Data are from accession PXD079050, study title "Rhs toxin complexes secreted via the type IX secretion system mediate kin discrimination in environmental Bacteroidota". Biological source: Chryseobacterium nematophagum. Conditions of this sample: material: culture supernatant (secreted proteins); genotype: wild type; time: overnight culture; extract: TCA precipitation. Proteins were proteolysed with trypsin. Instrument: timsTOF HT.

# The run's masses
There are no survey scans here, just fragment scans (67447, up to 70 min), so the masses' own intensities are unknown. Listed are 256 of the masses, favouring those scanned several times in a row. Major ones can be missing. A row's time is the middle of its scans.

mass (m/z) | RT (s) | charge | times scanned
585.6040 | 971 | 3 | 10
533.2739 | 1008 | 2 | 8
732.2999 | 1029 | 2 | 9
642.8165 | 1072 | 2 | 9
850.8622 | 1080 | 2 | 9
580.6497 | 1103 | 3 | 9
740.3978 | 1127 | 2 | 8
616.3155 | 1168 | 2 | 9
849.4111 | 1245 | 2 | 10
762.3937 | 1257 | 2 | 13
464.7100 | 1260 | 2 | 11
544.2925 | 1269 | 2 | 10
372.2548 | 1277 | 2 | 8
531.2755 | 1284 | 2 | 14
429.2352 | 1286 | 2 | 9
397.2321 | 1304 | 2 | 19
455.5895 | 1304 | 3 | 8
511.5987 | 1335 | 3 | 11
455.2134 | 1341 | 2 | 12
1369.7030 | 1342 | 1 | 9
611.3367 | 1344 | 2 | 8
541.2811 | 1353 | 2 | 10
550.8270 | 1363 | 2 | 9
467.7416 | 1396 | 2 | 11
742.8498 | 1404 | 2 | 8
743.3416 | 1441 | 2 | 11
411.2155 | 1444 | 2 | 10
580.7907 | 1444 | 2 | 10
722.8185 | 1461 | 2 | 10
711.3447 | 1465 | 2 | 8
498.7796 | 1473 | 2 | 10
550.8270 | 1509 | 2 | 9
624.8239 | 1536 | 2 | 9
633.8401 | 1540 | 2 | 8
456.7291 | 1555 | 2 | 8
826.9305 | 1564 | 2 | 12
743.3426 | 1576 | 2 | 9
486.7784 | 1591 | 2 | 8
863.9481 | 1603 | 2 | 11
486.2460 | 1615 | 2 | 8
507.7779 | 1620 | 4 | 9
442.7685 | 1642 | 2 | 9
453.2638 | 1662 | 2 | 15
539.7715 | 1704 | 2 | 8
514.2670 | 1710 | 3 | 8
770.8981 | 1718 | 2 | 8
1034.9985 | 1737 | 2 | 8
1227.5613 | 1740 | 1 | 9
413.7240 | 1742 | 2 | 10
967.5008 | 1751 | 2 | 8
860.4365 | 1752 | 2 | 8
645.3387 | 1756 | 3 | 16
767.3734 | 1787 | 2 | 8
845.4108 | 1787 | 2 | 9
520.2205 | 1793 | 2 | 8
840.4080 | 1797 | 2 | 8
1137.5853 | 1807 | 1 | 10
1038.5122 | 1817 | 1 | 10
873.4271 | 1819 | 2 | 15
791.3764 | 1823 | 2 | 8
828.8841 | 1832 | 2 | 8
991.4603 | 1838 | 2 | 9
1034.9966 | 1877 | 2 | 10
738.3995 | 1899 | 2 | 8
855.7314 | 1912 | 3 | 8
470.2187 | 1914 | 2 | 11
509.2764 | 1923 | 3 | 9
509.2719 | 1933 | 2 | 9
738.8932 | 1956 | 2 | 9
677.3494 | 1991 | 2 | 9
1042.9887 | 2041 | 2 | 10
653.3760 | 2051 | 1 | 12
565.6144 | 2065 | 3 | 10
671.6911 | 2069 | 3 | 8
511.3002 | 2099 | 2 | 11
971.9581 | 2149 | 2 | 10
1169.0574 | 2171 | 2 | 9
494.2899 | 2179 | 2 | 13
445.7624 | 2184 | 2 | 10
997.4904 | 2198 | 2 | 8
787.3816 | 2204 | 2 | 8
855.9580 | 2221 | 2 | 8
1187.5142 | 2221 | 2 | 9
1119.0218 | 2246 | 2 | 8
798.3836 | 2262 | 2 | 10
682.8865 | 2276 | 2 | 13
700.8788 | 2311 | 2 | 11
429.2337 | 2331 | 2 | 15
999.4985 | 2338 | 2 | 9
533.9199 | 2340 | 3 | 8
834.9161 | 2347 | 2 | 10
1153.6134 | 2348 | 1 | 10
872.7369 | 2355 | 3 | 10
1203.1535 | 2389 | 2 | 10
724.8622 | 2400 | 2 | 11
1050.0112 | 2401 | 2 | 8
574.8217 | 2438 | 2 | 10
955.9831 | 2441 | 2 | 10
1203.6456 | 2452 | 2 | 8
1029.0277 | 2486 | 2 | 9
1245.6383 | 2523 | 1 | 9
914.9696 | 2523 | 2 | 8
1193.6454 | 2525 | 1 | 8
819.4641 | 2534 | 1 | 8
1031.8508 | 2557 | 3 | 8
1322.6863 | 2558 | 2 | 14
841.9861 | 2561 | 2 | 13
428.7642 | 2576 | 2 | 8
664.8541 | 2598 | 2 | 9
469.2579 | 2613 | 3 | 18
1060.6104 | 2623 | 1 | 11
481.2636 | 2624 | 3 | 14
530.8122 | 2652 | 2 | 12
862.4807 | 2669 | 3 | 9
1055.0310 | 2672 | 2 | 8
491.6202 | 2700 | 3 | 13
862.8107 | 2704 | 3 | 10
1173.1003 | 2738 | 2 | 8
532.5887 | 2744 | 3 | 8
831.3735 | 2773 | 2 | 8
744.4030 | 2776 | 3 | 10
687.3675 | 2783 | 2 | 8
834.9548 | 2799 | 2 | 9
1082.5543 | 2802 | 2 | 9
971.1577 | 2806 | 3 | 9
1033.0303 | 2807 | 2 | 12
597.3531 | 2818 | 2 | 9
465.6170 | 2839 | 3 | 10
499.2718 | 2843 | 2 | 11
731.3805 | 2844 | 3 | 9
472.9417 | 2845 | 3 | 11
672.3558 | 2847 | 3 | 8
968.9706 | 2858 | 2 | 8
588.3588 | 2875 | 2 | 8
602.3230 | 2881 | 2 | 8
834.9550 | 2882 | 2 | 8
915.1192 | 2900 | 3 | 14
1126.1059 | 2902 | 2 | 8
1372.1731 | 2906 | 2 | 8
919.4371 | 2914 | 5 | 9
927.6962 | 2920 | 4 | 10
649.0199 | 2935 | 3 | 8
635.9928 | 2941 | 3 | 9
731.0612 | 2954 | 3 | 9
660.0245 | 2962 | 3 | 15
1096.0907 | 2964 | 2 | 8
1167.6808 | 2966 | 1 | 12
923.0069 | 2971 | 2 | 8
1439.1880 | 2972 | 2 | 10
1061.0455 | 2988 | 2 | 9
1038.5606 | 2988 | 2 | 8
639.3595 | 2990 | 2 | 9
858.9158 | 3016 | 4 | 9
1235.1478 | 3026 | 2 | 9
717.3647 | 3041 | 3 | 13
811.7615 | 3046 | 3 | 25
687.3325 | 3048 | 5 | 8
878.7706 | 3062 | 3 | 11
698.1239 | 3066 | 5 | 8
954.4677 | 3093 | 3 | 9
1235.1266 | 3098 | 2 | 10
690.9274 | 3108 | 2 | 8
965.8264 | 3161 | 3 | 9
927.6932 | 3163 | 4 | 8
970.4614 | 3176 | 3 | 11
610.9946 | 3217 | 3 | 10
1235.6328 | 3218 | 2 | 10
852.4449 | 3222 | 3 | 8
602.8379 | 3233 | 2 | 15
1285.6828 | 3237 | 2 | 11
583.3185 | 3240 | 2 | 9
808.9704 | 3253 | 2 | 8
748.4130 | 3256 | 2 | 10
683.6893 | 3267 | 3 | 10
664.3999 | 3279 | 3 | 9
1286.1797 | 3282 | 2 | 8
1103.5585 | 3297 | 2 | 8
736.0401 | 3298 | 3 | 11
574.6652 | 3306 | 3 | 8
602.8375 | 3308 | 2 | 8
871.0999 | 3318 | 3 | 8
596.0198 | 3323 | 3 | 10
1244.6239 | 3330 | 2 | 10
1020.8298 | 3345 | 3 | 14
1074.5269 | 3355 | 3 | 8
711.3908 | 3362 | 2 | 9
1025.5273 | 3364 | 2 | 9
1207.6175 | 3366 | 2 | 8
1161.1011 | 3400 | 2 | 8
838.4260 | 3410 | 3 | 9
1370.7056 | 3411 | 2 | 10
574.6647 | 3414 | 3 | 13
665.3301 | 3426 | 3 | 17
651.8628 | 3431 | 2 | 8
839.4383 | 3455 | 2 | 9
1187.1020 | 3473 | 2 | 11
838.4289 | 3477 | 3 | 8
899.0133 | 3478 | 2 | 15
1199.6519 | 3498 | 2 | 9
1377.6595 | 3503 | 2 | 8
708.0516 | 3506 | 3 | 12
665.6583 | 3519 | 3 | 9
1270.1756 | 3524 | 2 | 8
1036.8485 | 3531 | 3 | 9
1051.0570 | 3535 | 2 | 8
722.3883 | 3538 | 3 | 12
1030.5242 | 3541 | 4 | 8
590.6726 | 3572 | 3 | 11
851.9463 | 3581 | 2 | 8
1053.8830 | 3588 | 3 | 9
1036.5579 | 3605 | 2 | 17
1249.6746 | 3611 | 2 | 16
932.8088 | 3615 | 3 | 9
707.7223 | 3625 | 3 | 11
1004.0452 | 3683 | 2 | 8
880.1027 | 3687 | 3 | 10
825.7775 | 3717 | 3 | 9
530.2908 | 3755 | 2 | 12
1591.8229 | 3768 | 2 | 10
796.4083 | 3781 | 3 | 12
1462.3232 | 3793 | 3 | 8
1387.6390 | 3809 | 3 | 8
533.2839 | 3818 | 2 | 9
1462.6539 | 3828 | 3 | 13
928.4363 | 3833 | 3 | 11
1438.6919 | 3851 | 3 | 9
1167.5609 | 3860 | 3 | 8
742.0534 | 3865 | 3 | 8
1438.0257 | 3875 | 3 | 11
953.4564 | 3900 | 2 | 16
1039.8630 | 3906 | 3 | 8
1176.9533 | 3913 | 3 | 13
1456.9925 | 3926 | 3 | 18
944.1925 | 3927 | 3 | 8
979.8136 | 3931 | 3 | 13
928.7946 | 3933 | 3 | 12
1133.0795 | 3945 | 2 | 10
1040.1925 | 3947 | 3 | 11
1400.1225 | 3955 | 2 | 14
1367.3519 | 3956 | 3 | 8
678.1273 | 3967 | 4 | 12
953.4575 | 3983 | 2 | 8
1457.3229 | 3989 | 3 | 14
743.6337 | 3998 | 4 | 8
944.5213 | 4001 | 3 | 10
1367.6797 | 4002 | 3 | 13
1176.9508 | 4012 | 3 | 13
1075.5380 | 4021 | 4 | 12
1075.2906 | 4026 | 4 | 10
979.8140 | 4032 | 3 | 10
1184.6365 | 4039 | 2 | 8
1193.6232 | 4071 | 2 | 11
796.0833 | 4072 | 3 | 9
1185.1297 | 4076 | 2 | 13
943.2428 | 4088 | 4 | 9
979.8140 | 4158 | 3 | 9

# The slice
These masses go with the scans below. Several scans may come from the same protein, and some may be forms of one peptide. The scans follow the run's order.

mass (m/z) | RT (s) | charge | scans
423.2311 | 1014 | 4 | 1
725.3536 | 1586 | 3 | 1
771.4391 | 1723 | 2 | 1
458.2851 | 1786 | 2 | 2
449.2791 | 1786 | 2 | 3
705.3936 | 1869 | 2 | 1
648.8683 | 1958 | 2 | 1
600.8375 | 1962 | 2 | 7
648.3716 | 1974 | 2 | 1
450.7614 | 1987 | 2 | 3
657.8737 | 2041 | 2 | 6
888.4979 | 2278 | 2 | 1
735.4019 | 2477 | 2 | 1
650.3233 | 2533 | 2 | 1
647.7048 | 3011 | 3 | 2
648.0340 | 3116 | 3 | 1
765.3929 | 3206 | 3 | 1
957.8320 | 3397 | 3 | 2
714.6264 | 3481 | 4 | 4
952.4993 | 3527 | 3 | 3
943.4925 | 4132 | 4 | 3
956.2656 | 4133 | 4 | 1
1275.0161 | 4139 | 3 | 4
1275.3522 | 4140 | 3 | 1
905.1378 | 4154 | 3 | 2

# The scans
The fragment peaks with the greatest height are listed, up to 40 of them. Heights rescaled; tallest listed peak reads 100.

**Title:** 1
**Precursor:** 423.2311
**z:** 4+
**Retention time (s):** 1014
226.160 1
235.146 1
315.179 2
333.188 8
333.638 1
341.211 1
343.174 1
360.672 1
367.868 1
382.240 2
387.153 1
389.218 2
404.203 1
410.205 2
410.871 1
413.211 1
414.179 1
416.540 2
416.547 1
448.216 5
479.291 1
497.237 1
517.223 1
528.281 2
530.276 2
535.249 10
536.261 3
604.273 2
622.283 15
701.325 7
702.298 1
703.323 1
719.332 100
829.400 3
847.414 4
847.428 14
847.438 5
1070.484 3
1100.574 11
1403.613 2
Peptide: unknown

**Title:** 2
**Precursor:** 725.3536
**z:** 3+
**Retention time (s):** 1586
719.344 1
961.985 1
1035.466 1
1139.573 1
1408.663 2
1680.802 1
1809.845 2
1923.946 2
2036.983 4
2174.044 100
Peptide: HNIESGKPYLGC[+57.0215]SAGSNIGGR
Probability: 90%
Protein: Dipeptidase PepE (pepE, A0A3M7L6M5)
Marked peaks: precursor-H2O+++ 719.34, y(19)++ 961.99, y(11) 1035.47, b(10) 1139.57, y(14) 1408.66, y(17) 1680.80, y(18) 1809.85, y(20) 2036.98, precursor 2174.04

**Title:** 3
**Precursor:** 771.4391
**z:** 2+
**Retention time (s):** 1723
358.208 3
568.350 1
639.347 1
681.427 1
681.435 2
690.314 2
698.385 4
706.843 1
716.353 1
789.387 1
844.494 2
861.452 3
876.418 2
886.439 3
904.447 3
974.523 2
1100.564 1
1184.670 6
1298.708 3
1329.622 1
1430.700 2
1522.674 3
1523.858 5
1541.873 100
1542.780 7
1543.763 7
Peptide: KTGAPIIYGPTAQPK
Probability: 90%
Protein: MBL fold metallo-hydrolase (D1632_01375, A0A3M7LD35)
Marked peaks: b(4) 358.21, b(6) 568.35, b(7) 681.43, y(7) 698.39, b(8) 844.49, y(8) 861.45, y(9) 974.52, y(11) 1184.67, b(13) 1298.71, precursor 1541.87

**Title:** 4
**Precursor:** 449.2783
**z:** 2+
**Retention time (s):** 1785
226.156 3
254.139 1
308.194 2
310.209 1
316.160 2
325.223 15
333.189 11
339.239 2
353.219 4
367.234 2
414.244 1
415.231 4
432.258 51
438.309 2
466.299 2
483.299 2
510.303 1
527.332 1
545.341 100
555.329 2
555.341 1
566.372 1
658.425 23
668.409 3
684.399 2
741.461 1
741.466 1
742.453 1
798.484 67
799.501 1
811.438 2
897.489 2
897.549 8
Peptide: VGT[-18.0106]IIVGTR
Probability: 90%
Protein: DUF4403 family protein (D1632_02545, A0A3M7LI18)
Marked peaks: y(3)-NH3 316.16, a(4) 325.22, y(3) 333.19, b(4) 353.22, GT[-18.0106]II internal 367.23, y(4)-H2O 414.24, y(4)-NH3 415.23, y(4) 432.26, a(5) 438.31, b(5) 466.30, y(5)-H2O 527.33, y(5) 545.34, y(6) 658.43, y(7) 741.46, y(8) 798.48, precursor 897.55

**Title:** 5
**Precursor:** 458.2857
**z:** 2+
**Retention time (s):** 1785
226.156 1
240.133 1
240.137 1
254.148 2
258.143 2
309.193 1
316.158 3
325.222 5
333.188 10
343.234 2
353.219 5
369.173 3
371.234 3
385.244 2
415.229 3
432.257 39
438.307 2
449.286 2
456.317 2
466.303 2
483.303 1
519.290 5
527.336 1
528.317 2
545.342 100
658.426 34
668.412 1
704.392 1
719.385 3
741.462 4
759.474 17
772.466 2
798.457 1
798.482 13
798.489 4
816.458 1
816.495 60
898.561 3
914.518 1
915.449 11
Compared with scan 4, this peptide measures about 18.01 Da heavier. Shared peaks include scan 4's y(3), y(4), y(5) and y(6). Moved by the same mass: that scan's b(4) to 371.23, y(7) to 759.47, y(8) to 816.50.
Peptide: VGTIIVGTR
Probability: 99%
Protein: DUF4403 family protein (D1632_02545, A0A3M7LI18)
Marked peaks: b(3)-H2O 240.13, b(3) 258.14, y(3)-NH3 316.16, y(3) 333.19, a(4) 343.23, b(4)-H2O 353.22, b(4) 371.23, GTII internal 385.24, y(4)-NH3 415.23, y(4) 432.26, b(5)-H2O 466.30, y(5)-H2O 527.34, y(5)-NH3 528.32, y(5) 545.34, y(6) 658.43, y(7) 759.47, y(8)-H2O 798.48, y(8) 816.50

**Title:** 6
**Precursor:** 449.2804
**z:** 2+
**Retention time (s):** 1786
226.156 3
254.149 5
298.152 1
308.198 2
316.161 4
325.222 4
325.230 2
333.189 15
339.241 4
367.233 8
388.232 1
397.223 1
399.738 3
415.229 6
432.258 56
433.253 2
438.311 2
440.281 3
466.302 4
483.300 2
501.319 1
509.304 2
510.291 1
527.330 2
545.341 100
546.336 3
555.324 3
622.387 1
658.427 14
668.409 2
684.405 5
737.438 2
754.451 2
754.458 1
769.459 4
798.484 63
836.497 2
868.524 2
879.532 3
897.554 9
Same precursor as scan 4 and at about the same time. The peaks in common include scan 4's b(5), y(3), y(4), y(5), y(6) and y(8).
Peptide: VGT[-18.0106]IIVGTR
Probability: 85%
Protein: DUF4403 family protein (D1632_02545, A0A3M7LI18)
Marked peaks: GT[-18.0106]I internal 254.15, y(3)-NH3 316.16, y(3) 333.19, GT[-18.0106]II internal 367.23, y(4)-NH3 415.23, y(4) 432.26, a(5) 438.31, precursor-H2O++ 440.28, b(5) 466.30, y(5)-H2O 527.33, y(5) 545.34, b(7) 622.39, y(6) 658.43, y(8) 798.48, precursor 897.55

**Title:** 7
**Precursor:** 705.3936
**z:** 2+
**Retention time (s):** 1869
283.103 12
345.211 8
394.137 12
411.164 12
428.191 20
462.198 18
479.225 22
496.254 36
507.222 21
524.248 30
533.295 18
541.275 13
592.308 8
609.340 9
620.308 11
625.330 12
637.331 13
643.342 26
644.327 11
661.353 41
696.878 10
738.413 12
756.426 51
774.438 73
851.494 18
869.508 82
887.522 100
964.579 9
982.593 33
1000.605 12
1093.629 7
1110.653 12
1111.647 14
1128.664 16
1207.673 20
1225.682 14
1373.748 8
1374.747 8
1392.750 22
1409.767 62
Peptide: unknown

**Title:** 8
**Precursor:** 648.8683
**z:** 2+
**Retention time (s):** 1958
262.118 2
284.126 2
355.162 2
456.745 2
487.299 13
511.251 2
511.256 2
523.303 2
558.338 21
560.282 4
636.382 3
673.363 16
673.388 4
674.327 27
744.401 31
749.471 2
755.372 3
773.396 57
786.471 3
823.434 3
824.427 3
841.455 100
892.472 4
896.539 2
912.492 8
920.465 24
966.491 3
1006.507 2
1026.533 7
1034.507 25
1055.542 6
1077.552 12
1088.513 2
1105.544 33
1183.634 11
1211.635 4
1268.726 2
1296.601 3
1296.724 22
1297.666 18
Peptide: IKGDN[-17.0265]IDNILAK
Probability: 35%
Protein: DUF4403 family protein (D1632_02545, A0A3M7LI18), if the peptide is right
Marked peaks: b(5) 511.25, y(6) 673.39, y(7) 786.47, b(9) 966.49, y(10) 1055.54, y(11) 1183.63, precursor 1296.72

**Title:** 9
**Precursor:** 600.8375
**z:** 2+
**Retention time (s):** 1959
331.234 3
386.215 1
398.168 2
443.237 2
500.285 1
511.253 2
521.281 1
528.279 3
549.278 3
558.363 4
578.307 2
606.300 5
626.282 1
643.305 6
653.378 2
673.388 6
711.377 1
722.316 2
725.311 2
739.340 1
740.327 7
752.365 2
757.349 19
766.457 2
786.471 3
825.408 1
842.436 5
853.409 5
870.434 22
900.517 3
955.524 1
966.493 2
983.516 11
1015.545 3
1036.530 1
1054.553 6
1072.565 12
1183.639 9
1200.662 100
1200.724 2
Peptide: KGDNIDNILAK
Probability: 99%
Protein: DUF4403 family protein (D1632_02545, A0A3M7LI18)
Marked peaks: y(3) 331.23, b(4)-NH3 398.17, a(5) 500.29, b(5)-NH3 511.25, b(5) 528.28, y(5) 558.36, b(6)-NH3 626.28, b(6) 643.31, y(6) 673.39, b(7)-H2O 739.34, b(7)-NH3 740.33, b(7) 757.35, y(7) 786.47, a(8) 842.44, b(8)-NH3 853.41, b(8) 870.43, y(8) 900.52, a(9) 955.52, b(9)-NH3 966.49, b(9) 983.52, y(9) 1015.55, b(10) 1054.55, y(10) 1072.57, precursor 1200.66

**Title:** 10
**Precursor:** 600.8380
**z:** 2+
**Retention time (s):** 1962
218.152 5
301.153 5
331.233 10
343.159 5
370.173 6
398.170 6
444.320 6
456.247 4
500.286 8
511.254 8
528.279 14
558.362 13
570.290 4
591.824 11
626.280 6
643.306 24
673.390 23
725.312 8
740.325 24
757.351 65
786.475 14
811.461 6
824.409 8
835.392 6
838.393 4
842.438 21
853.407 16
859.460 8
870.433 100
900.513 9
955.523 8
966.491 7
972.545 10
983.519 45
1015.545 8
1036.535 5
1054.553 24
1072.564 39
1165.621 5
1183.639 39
The same precursor as scan 9 and at about the same time. The peaks in common include that scan's b(10), y(3), y(5), y(6), y(7), y(8), y(9) and y(10).
Peptide: KGDNIDNILAK
Probability: 99%
Protein: DUF4403 family protein (D1632_02545, A0A3M7LI18)
Marked peaks: y(2) 218.15, b(3) 301.15, y(3) 331.23, b(7)-H2O++ 370.17, b(4)-NH3 398.17, y(4) 444.32, IDNI internal 456.25, a(5) 500.29, b(5)-NH3 511.25, b(5) 528.28, y(5) 558.36, precursor-H2O++ 591.82, b(6)-NH3 626.28, b(6) 643.31, y(6) 673.39, b(7)-NH3 740.33, b(7) 757.35, y(7) 786.48, a(8) 842.44, b(8)-NH3 853.41, b(8) 870.43, y(8) 900.51, a(9) 955.52, b(9)-NH3 966.49, b(9) 983.52, y(9) 1015.55, b(10) 1054.55, y(10) 1072.56

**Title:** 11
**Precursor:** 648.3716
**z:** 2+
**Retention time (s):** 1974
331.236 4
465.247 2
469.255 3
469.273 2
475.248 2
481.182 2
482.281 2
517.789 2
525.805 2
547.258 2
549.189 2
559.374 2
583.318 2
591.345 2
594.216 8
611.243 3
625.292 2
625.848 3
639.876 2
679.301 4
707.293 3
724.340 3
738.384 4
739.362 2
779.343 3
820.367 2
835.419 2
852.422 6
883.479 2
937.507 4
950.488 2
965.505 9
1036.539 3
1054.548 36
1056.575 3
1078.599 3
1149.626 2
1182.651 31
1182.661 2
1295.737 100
Relative to scan 10, this peptide measures about 95.07 Da heavier. Recurring here: that scan's y(3). Shifted by that mass: scan 10's b(6) to 738.38 (b(7) here), b(7) to 852.42 (b(8) here), b(8) to 965.51 (b(9) here), b(9) to 1078.60 (b(10) here), b(10) to 1149.63 (b(11) here).
Peptide: IKGD[-18.0106]NIDNILAK
Probability: 55%
Not ruled out: IKGDNID[-18.0106]NILAK, 30%
Positional isomers that this scan does not fully resolve.
Protein: DUF4403 family protein (D1632_02545, A0A3M7LI18)
Marked peaks for the first candidate: y(3) 331.24, y(11)-NH3++ 583.32, b(7) 738.38, b(8) 852.42, y(8)-NH3 883.48, a(9) 937.51, b(9) 965.51, y(10)-H2O 1036.54, y(10) 1054.55, b(10) 1078.60, b(11) 1149.63, y(11) 1182.65, precursor 1295.74

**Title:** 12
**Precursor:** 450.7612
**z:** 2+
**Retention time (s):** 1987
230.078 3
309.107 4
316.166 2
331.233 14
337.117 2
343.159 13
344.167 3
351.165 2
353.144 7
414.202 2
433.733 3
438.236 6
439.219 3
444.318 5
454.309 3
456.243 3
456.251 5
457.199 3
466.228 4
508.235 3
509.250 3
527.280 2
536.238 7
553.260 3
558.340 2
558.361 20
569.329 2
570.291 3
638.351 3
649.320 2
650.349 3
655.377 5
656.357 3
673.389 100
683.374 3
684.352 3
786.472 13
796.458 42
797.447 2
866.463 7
Compared with scan 9, the neutral mass is about 300.15 Da lighter. The peaks in common include scan 9's y(3), y(5), y(6) and y(7). Shifted by that mass: that scan's b(6) to 343.16 (b(3) here), b(7) to 457.20 (b(4) here), b(8) to 570.29 (b(5) here), b(9) to 683.37 (b(6) here).
Peptide: NIDNILAK
Probability: 99%
Protein: DUF4403 family protein (D1632_02545, A0A3M7LI18)
Marked peaks: DN internal 230.08, y(3) 331.23, b(3) 343.16, y(4) 444.32, IDNI internal 456.24, b(4) 457.20, b(5)-NH3 553.26, y(5) 558.36, b(5) 570.29, y(6)-H2O 655.38, y(6)-NH3 656.36, y(6) 673.39, b(6) 683.37, y(7) 786.47

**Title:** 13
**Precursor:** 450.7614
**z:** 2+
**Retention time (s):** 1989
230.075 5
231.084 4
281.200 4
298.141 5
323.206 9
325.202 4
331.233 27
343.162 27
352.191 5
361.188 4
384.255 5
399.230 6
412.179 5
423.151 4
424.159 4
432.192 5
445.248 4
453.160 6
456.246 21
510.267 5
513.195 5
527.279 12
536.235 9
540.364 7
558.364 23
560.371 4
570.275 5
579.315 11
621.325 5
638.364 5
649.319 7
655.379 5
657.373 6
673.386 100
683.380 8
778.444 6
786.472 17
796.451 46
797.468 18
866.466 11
The same precursor as scan 12 and at about the same time. Recurring here: scan 12's b(3), b(6), y(3), y(5), y(6) and y(7).
Peptide: NIDNILAK
Probability: 99%
Protein: DUF4403 family protein (D1632_02545, A0A3M7LI18)
Marked peaks: y(3) 331.23, b(3) 343.16, IDNI internal 456.25, y(5) 558.36, y(6)-H2O 655.38, y(6) 673.39, b(6) 683.38, y(7) 786.47

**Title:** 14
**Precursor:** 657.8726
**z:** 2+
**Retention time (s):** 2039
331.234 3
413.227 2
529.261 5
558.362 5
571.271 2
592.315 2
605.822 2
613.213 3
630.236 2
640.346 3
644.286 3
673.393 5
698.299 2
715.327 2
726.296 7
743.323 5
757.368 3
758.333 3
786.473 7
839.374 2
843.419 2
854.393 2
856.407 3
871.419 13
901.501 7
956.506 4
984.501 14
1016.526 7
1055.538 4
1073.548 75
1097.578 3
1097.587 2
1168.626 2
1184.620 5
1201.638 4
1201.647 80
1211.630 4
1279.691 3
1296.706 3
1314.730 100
Relative to scan 10, this peptide measures about 114.07 Da heavier. The peaks in common include that scan's y(3), y(5), y(6) and y(7). Shifted by that mass: that scan's b(6) to 757.37 (b(7) here), b(7) to 871.42 (b(8) here), b(8) to 984.50 (b(9) here), b(9) to 1097.59 (b(10) here), b(10) to 1168.63 (b(11) here).
Peptide: IKGDN[+0.9840]IDNILAK
Probability: 99%
Protein: DUF4403 family protein (D1632_02545, A0A3M7LI18)
Marked peaks: y(3) 331.23, b(5) 529.26, y(5) 558.36, y(11)-H2O++ 592.32, y(6) 673.39, b(7) 757.37, y(7) 786.47, a(8) 843.42, b(8)-NH3 854.39, b(8) 871.42, y(8) 901.50, a(9) 956.51, b(9) 984.50, y(9) 1016.53, y(10)-H2O 1055.54, y(10) 1073.55, b(10) 1097.59, b(11) 1168.63, y(11)-NH3 1184.62, y(11) 1201.64, precursor 1314.73

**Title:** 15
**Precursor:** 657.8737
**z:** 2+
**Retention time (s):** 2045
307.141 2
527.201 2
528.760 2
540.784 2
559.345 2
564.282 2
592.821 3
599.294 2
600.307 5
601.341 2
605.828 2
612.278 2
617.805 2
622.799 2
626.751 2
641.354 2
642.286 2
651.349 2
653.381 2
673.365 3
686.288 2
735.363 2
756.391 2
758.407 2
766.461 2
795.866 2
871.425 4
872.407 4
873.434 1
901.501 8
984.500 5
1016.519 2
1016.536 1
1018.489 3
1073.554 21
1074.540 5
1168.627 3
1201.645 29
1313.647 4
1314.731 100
The same precursor as scan 14 and at about the same time. A modification may sit on another residue here, which would move the fragments between the two sites. Shared peaks include scan 14's b(8), b(9), b(11), y(8), y(9), y(10) and y(11).
Peptide: IKGDNIDN[+0.9840]ILAK
Probability: 99%
Protein: DUF4403 family protein (D1632_02545, A0A3M7LI18)
Marked peaks: y(10)-NH3++ 528.76, b(10)-NH3++ 540.78, y(5) 559.35, y(11)-NH3++ 592.82, b(6) 641.35, b(7) 756.39, b(8) 871.43, y(8) 901.50, b(9) 984.50, y(9) 1016.52, y(10) 1073.55, b(11) 1168.63, y(11) 1201.65, precursor 1314.73

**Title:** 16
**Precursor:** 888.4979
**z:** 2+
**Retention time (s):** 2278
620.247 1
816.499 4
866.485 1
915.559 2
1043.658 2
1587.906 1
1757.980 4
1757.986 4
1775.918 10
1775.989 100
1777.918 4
Peptide: TSQTDSIKVGTIIVGTR
Probability: 90%
Protein: DUF4403 family protein (D1632_02545, A0A3M7LI18)
Marked peaks: b(6) 620.25, y(8) 816.50, y(9) 915.56, y(10) 1043.66, y(15) 1587.91, precursor 1775.99

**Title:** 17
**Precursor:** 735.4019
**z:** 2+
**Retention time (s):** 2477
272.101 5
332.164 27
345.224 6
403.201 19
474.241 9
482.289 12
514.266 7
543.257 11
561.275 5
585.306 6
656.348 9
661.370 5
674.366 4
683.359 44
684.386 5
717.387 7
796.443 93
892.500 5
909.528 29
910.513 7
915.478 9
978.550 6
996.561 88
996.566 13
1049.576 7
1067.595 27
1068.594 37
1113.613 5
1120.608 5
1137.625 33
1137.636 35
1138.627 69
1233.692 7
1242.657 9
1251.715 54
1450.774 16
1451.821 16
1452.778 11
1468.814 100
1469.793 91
Peptide: SMIAASILNSHGIR
Probability: 99%
Protein: MBL fold metallo-hydrolase (D1632_01375, A0A3M7LD35)
Marked peaks: b(3) 332.16, y(3) 345.22, b(4) 403.20, b(5) 474.24, y(4) 482.29, b(6)-H2O 543.26, b(6) 561.28, b(7)-H2O 656.35, y(6) 683.36, y(7) 796.44, y(8)-NH3 892.50, y(8) 909.53, y(9)-H2O 978.55, y(9) 996.56, y(10)-H2O 1049.58, y(10) 1067.60, y(11)-H2O 1120.61, y(11) 1138.63, y(12)-H2O 1233.69, y(12) 1251.72, precursor 1469.79

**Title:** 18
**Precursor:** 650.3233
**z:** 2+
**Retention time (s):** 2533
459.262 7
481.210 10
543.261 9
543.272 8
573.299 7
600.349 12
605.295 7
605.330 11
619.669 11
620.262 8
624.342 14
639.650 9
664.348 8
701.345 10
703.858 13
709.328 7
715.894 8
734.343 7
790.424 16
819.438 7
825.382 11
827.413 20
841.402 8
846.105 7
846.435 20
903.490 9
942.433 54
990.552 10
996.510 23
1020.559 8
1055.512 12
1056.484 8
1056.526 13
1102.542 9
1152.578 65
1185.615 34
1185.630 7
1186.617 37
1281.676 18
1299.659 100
Peptide: FPITNFVC[+57.0215]SSK
Probability: 99%
Protein: MBL fold metallo-hydrolase (D1632_01375, A0A3M7LD35)
Marked peaks: b(4) 459.26, y(4) 481.21, b(5) 573.30, y(6)-H2O 709.33, b(7) 819.44, y(7) 841.40, y(8) 942.43, y(9) 1055.51, y(10) 1152.58

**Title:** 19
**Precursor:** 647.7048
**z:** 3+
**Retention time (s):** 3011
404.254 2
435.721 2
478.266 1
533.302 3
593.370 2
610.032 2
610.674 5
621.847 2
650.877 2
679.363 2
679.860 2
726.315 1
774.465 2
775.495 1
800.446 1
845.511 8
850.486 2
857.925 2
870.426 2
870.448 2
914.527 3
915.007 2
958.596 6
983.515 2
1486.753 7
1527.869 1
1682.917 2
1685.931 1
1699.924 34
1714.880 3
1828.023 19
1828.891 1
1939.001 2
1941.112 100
Relative to scan 15, the neutral mass is about 626.36 Da heavier. Shifted by that mass: that scan's y(8) to 1527.87 (y(14) here), y(10) to 1699.92 (y(16) here), y(11) to 1828.02 (y(17) here).
Peptide: IKGDNIDNILAKIEAVSK
Probability: 99%
Protein: DUF4403 family protein (D1632_02545, A0A3M7LI18)
Marked peaks: y(4) 404.25, b(8)++ 435.72, y(5) 533.30, y(11)++ 593.37, y(12)++ 650.88, y(7) 774.47, y(8) 845.51, b(8) 870.43, y(17)++ 914.53, y(9) 958.60, b(9) 983.52, y(14) 1527.87, y(16)-NH3 1682.92, y(16) 1699.92, y(17) 1828.02, precursor 1941.11

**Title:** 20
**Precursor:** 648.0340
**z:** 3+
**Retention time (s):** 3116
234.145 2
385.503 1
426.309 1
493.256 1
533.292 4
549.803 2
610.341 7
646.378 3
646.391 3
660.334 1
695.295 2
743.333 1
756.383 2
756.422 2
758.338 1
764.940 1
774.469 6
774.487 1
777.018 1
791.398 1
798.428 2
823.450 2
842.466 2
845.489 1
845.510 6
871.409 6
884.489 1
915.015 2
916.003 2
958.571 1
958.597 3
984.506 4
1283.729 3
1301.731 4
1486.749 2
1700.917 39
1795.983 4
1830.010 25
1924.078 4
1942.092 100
Compared with scan 19, this peptide measures about 0.99 Da heavier. Shared peaks include that scan's y(5), y(7), y(8) and y(9). Moved by the same mass, divided by the ion's charge: scan 19's b(8) to 871.41, b(9) to 984.51, y(16) to 1700.92, y(17)++ to 915.02.
Peptide: IKGDNIDN[+0.9840]ILAKIEAVSK
Probability: 98%
Protein: DUF4403 family protein (D1632_02545, A0A3M7LI18)
Marked peaks: y(2) 234.15, ILAK internal 426.31, y(5) 533.29, y(17)+++ 610.34, y(6) 646.38, b(7) 756.38, y(14)-NH3++ 756.42, y(14)++ 764.94, y(7) 774.47, y(8) 845.51, b(8) 871.41, y(17)++ 915.02, y(9) 958.60, b(9) 984.51, y(12)-H2O 1283.73, y(12) 1301.73, y(16) 1700.92, b(17) 1795.98, precursor 1942.09

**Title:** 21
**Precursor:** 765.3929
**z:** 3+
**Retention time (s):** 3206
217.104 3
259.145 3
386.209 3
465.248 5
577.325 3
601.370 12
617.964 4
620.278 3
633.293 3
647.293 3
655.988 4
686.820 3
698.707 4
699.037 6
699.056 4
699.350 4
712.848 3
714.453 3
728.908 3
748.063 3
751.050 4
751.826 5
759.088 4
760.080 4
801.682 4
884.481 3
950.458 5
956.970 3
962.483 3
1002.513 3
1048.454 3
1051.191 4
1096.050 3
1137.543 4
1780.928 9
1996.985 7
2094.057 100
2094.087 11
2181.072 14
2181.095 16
Peptide: ISPSEFAEQFKDNSIVLDVR
Probability: 90%
Protein: MBL fold metallo-hydrolase (D1632_01375, A0A3M7LD35)
Marked peaks: y(5) 601.37, y(6) 714.45, y(15) 1780.93, y(17) 1996.99, y(18) 2094.06, y(19) 2181.07

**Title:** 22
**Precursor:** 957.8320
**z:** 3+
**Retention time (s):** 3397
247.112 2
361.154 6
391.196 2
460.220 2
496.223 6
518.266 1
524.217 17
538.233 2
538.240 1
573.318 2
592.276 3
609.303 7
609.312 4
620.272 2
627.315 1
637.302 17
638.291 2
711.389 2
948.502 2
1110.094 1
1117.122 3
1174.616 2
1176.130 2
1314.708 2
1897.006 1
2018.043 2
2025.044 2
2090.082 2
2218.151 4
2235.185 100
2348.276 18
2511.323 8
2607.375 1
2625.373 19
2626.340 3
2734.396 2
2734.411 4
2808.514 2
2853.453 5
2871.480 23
Peptide: M[+15.9949]VNYIPIEGMVSQ[+0.9840]NVLNKIHNIQ[+0.9840]AK
Probability: 15%
Not ruled out: M[+15.9949]VNYIPIEGMVSQ[+0.9840]NVLNKIHN[+0.9840]IQAK, 15%; M[+15.9949]VNYIPIEGMVSQN[+0.9840]VLNKIHNIQ[+0.9840]AK, 10%; M[+15.9949]VNYIPIEGMVSQN[+0.9840]VLNKIHN[+0.9840]IQAK, 10%
Positional isomers that this scan does not fully resolve.
Protein: a variant or close relative of DUF4403 family protein (D1632_02545, A0A3M7LI18), if the peptide is right
Marked peaks for the first candidate: b(2) 247.11, b(3) 361.15, NYI internal 391.20, b(4)-CH4SO 460.22, a(4) 496.22, b(4) 524.22, a(5) 609.30, b(5)-NH3 620.27, PIEGMV internal 627.32, b(5) 637.30, y(17)++ 948.50, y(18) 2025.04, y(20)-NH3 2218.15, y(20) 2235.19, y(21) 2348.28, y(22) 2511.32, y(23)-H2O 2607.38, y(23) 2625.37, precursor 2871.48

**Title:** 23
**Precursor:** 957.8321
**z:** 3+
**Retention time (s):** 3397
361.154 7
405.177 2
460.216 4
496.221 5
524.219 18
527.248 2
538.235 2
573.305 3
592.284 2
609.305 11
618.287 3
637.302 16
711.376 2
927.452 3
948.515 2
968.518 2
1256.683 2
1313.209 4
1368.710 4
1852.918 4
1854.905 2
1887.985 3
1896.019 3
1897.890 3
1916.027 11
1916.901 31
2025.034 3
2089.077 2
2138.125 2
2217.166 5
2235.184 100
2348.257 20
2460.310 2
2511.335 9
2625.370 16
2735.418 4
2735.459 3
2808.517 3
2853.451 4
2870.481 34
Peptide: M[+15.9949]VNYIPIEGMVSQ[+0.9840]NVLNKIHNIQ[+0.9840]AK
Probability: 15%
Not ruled out: M[+15.9949]VNYIPIEGMVSQ[+0.9840]NVLNKIHN[+0.9840]IQAK, 15%; M[+15.9949]VNYIPIEGMVSQN[+0.9840]VLNKIHNIQ[+0.9840]AK, 15%; M[+15.9949]VNYIPIEGMVSQNVLN[+0.9840]KIHNIQ[+0.9840]AK, 15%
Positional isomers that this scan does not fully resolve.
Protein: a variant or close relative of DUF4403 family protein (D1632_02545, A0A3M7LI18), if the peptide is right
Marked peaks for the first candidate: b(3) 361.15, a(4) 496.22, b(4) 524.22, b(5)-CH4SO 573.31, a(5) 609.31, b(5) 637.30, y(6) 711.38, y(17)++ 948.52, y(23)++ 1313.21, y(17) 1896.02, y(18) 2025.03, y(19) 2138.13, y(20)-H2O 2217.17, y(20) 2235.18, y(21) 2348.26, y(22) 2511.34, y(23) 2625.37

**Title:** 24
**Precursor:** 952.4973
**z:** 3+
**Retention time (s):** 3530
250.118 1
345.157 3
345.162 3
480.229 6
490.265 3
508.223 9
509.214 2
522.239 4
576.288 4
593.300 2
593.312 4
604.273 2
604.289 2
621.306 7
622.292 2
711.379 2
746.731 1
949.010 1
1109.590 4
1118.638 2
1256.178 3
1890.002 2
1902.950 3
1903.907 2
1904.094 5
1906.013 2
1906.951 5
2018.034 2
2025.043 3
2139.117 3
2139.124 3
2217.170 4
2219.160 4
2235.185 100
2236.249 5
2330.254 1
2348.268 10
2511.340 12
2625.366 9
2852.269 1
Peptide: MVNYIPIEGMVSQ[+0.9840]NVLNKIHNIQ[+0.9840]AK
Probability: 15%
Not ruled out: MVNYIPIEGMVSQ[+0.9840]NVLNKIHN[+0.9840]IQAK, 15%; MVNYIPIEGMVSQN[+0.9840]VLNKIHNIQ[+0.9840]AK, 15%; MVNYIPIEGMVSQN[+0.9840]VLNKIHN[+0.9840]IQAK, 10%
Positional isomers that this scan does not fully resolve.
Protein: a variant or close relative of DUF4403 family protein (D1632_02545, A0A3M7LI18), if the peptide is right
Marked peaks for the first candidate: b(3) 345.16, a(4) 480.23, VNYI internal 490.27, b(4) 508.22, a(5) 593.31, b(5)-NH3 604.27, b(5) 621.31, y(6) 711.38, y(20)-NH3++ 1109.59, y(22)++ 1256.18, y(18) 2025.04, y(20)-H2O 2217.17, y(20) 2235.19, y(21)-H2O 2330.25, y(21) 2348.27, y(22) 2511.34, y(23) 2625.37

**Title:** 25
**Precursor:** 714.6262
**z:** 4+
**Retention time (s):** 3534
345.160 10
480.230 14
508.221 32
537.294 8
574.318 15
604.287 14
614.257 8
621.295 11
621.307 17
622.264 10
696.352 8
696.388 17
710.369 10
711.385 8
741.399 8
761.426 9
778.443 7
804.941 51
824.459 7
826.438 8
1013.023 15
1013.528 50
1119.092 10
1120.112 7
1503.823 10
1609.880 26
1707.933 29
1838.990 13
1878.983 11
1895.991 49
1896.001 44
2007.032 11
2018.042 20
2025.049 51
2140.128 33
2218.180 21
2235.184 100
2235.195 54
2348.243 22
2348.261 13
Peptide: MVNYIPIEGMVSQ[+0.9840]NVLNKIHNIQ[+0.9840]AK
Probability: 20%
Not ruled out: MVNYIPIEGMVSQN[+0.9840]VLNKIHNIQ[+0.9840]AK, 20%; MVNYIPIEGMVSQ[+0.9840]NVLNKIHN[+0.9840]IQAK, 15%; MVNYIPIEGMVSQN[+0.9840]VLNKIHN[+0.9840]IQAK, 15%
Positional isomers that this scan does not fully resolve.
Protein: a variant or close relative of DUF4403 family protein (D1632_02545, A0A3M7LI18), if the peptide is right
Marked peaks for the first candidate: b(3) 345.16, a(4) 480.23, b(4) 508.22, y(5) 574.32, b(5)-NH3 604.29, b(5) 621.31, precursor-NH3++++ 710.37, y(6) 711.39, y(13)++ 761.43, y(14)++ 804.94, y(7) 824.46, y(18)++ 1013.02, y(15) 1707.93, y(16) 1838.99, y(17)-NH3 1878.98, y(17) 1896.00, y(18)-H2O 2007.03, y(18) 2025.05, y(20)-NH3 2218.18, y(20) 2235.18, y(21) 2348.26

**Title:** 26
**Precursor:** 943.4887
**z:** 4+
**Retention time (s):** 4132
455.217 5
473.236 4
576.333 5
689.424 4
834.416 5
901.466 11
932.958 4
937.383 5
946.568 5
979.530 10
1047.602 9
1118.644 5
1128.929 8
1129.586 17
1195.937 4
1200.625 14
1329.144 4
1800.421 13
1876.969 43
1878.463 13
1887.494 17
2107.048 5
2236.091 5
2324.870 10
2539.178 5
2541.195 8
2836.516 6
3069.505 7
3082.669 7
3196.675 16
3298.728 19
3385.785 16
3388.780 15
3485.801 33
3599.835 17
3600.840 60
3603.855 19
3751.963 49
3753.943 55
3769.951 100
Peptide: unknown

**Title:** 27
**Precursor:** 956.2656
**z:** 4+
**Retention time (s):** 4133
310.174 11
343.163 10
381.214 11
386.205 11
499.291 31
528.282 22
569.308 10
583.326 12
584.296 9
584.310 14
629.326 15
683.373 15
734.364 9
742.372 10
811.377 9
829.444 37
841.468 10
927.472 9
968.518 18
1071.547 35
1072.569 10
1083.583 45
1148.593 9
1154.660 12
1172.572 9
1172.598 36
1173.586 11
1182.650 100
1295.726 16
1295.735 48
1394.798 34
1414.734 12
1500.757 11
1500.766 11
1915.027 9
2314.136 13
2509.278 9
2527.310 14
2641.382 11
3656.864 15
Peptide: TIGNITLQQNVIVLNDQSIASVSQITNQSLTFAYK
Probability: 90%
Protein: DUF4403 family protein (D1632_02545, A0A3M7LI18)
Marked peaks: y(2) 310.17, LND internal 343.16, y(3) 381.21, b(4) 386.21, b(5) 499.29, y(4) 528.28, y(5) 629.33, y(13)-NH3++ 742.37, y(7) 829.44, b(8) 841.47, y(17)-NH3++ 927.47, y(9) 1071.55, b(10) 1083.58, a(11) 1154.66, y(10) 1172.60, b(11) 1182.65, b(12) 1295.74, b(13) 1394.80, y(13) 1500.77, y(23)-H2O 2509.28, y(23) 2527.31

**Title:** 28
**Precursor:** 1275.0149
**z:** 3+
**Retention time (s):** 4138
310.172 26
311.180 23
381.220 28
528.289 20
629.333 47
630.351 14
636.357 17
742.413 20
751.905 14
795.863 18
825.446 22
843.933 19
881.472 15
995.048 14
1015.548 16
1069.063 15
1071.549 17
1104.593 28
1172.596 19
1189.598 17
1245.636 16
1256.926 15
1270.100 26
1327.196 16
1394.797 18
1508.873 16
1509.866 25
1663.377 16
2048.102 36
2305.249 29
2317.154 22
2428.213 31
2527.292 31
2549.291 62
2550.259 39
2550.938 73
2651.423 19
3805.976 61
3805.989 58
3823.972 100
Peptide: TIGNITLQQNVIVLNDQSIASVSQITNQSLTFAYK via the M+1 peak
Probability: 30%
Not ruled out: TIGNITLQQNVIVLNDQ[+0.9840]SIASVSQITNQSLTFAYK, 15%; TIGNITLQQNVIVLN[+0.9840]DQSIASVSQITNQSLTFAYK, 10%; TIGNITLQ[+0.9840]QNVIVLNDQSIASVSQITNQSLTFAYK, 10%
Protein: DUF4403 family protein (D1632_02545, A0A3M7LI18), if the peptide is right
Marked peaks for the first candidate: y(2) 310.17, y(3) 381.22, y(4) 528.29, y(5) 629.33, y(6) 742.41, y(15)++ 843.93, y(9) 1071.55, y(10) 1172.60, b(13) 1394.80, b(19)-NH3 2048.10, b(22)-NH3 2305.25, y(22) 2428.21, y(23) 2527.29

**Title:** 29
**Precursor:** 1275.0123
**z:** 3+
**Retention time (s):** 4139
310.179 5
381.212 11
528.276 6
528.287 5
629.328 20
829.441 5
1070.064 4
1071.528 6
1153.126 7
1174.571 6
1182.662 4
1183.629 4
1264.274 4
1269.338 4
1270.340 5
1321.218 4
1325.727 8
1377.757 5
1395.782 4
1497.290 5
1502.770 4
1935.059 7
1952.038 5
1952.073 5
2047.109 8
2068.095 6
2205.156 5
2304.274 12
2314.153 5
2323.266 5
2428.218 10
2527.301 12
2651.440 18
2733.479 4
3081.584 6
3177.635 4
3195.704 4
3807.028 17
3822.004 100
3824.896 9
Peptide: TIGNITLQ[+0.9840]QNVIVLNDQSIASVSQITNQSLTFAYK
Probability: 25%
Not ruled out: TIGNITLQQ[+0.9840]NVIVLNDQSIASVSQITNQSLTFAYK, 20%; TIGNITLQQN[+0.9840]VIVLNDQSIASVSQITNQSLTFAYK, 15%; TIGN[+0.9840]ITLQQNVIVLNDQSIASVSQITNQSLTFAYK, 15%
Positional isomers that this scan does not fully resolve.
Protein: DUF4403 family protein (D1632_02545, A0A3M7LI18), if the peptide is right
Marked peaks for the first candidate: y(2) 310.18, y(3) 381.21, y(4) 528.29, y(5) 629.33, y(7) 829.44, y(9) 1071.53, b(11) 1183.63, precursor-NH3+++ 1269.34, b(13)-H2O 1377.76, b(13) 1395.78, y(19)-H2O 2068.10, b(22) 2323.27, y(22) 2428.22, y(23) 2527.30, b(25) 2651.44, b(29) 3081.58, b(30)-NH3 3177.64

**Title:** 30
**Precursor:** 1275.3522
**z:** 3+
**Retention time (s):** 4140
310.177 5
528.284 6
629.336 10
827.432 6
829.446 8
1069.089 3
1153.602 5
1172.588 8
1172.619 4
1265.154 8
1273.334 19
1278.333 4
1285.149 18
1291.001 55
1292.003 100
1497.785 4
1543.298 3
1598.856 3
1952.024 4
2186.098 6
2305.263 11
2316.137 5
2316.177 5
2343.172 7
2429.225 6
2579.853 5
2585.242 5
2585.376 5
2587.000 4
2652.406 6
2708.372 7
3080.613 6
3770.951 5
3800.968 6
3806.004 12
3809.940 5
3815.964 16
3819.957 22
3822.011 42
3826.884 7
Peptide: TIGNITLQQNVIVLNDQSIASVSQ[+0.9840]ITNQSLTFAYK via the M+1 peak
Probability: 35%
Protein: DUF4403 family protein (D1632_02545, A0A3M7LI18), if the peptide is right
Marked peaks: y(2) 310.18, y(4) 528.28, y(5) 629.34, y(7) 829.45, y(10) 1172.59, b(22)-NH3 2305.26, y(21) 2316.14, y(22) 2429.23

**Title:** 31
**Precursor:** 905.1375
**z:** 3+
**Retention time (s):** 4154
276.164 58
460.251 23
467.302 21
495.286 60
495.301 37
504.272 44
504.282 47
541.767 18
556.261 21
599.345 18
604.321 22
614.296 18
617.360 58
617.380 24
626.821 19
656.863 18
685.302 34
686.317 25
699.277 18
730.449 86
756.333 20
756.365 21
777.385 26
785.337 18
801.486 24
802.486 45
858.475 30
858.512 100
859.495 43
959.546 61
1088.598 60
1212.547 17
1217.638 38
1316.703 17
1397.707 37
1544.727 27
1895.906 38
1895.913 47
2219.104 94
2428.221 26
Peptide: GLNPIPSEELEAFVEETGALILDTR
Probability: 90%
Protein: MBL fold metallo-hydrolase (D1632_01375, A0A3M7LD35)
Marked peaks: y(2) 276.16, b(5) 495.29, y(4) 504.28, PSEEL internal 556.26, y(5)-H2O 599.35, y(5) 617.36, PSEELE internal 685.30, y(6) 730.45, y(7) 801.49, y(8) 858.51, y(9) 959.55, y(10) 1088.60, y(11) 1217.64, y(12) 1316.70, b(13) 1397.71, b(18)-NH3 1895.91, y(20) 2219.10

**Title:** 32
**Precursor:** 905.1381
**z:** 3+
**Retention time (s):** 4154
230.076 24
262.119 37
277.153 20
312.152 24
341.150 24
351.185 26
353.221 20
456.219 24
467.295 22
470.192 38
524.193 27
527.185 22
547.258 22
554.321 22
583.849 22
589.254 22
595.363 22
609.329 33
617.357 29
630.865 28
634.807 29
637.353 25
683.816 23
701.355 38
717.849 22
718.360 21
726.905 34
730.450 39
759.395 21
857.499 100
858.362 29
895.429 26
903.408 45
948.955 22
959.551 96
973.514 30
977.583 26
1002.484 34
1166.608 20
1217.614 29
Same precursor as scan 31 and at about the same time. The peaks in common include scan 31's y(5), y(6), y(9) and y(11).
Peptide: GLNPIPSEELEAFVEETGALILDTR
Probability: 60%
Protein: MBL fold metallo-hydrolase (D1632_01375, A0A3M7LD35), if the peptide is right
Marked peaks: y(11)++ 609.33, y(5) 617.36, y(6) 730.45, y(14)-NH3++ 759.40, y(9) 959.55, y(21)++ 1166.61, y(11) 1217.61

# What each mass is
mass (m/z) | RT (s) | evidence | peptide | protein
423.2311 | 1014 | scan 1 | no label | -
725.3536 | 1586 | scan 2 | HNIESGKPYLGC[+57.0215]SAGSNIGGR | pepE
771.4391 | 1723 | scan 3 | KTGAPIIYGPTAQPK | MBL fold metallo-hydrolase (A0A3M7LD35)
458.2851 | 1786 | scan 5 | VGTIIVGTR | DUF4403 family protein (A0A3M7LI18)
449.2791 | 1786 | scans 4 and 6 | VGT[-18.0106]IIVGTR | DUF4403 family protein (A0A3M7LI18)
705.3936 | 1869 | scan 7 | no label | -
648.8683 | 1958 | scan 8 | IKGDN[-17.0265]IDNILAK (only a guess) | DUF4403 family protein (A0A3M7LI18), if the peptide is right
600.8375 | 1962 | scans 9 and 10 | KGDNIDNILAK | DUF4403 family protein (A0A3M7LI18)
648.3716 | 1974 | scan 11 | IKGD[-18.0106]NIDNILAK (site uncertain) | DUF4403 family protein (A0A3M7LI18)
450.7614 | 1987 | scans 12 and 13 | NIDNILAK | DUF4403 family protein (A0A3M7LI18)
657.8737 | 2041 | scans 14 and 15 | IKGDN[+0.9840]IDNILAK | DUF4403 family protein (A0A3M7LI18)
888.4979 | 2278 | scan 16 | TSQTDSIKVGTIIVGTR | DUF4403 family protein (A0A3M7LI18)
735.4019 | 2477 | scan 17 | SMIAASILNSHGIR | MBL fold metallo-hydrolase (A0A3M7LD35)
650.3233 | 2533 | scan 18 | FPITNFVC[+57.0215]SSK | MBL fold metallo-hydrolase (A0A3M7LD35)
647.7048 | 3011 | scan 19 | IKGDNIDNILAKIEAVSK | DUF4403 family protein (A0A3M7LI18)
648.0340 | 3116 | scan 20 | IKGDNIDN[+0.9840]ILAKIEAVSK | DUF4403 family protein (A0A3M7LI18)
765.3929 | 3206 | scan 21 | ISPSEFAEQFKDNSIVLDVR | MBL fold metallo-hydrolase (A0A3M7LD35)
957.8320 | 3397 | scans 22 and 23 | M[+15.9949]VNYIPIEGMVSQ[+0.9840]NVLNKIHNIQ[+0.9840]AK (only a guess) | a variant or close relative of DUF4403 family protein (A0A3M7LI18), if the peptide is right
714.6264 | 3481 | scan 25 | MVNYIPIEGMVSQ[+0.9840]NVLNKIHNIQ[+0.9840]AK (only a guess) | a variant or close relative of DUF4403 family protein (A0A3M7LI18), if the peptide is right
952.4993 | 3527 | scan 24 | MVNYIPIEGMVSQ[+0.9840]NVLNKIHNIQ[+0.9840]AK (only a guess) | a variant or close relative of DUF4403 family protein (A0A3M7LI18), if the peptide is right
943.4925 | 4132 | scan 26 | no label | -
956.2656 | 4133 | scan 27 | TIGNITLQQNVIVLNDQSIASVSQITNQSLTFAYK | DUF4403 family protein (A0A3M7LI18)
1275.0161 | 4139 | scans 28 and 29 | TIGNITLQQNVIVLNDQSIASVSQITNQSLTFAYK via the M+1 peak (only a guess) | DUF4403 family protein (A0A3M7LI18), if the peptide is right
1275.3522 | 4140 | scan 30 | TIGNITLQQNVIVLNDQSIASVSQ[+0.9840]ITNQSLTFAYK via the M+1 peak (only a guess) | DUF4403 family protein (A0A3M7LI18), if the peptide is right
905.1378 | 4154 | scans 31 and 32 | GLNPIPSEELEAFVEETGALILDTR | MBL fold metallo-hydrolase (A0A3M7LD35)

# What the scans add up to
- Scans 3, 17, 18, 21 and 31: 5 peptides of MBL fold metallo-hydrolase (D1632_01375, A0A3M7LD35). These scans cover residues 69-83, 254-278, 363-382, 426-439 and 457-467 of its 469 residues. Scan 32 may belong here too.
- Scans 4, 5, 6, 9, 10, 11, 12, 13, 14, 15, 16, 19, 20 and 27: 7 peptides of DUF4403 family protein (D1632_02545, A0A3M7LI18). These scans cover residues 57-126 of its 443 residues. Scans 8, 22, 23, 24, 25, 28, 29 and 30 may belong here too.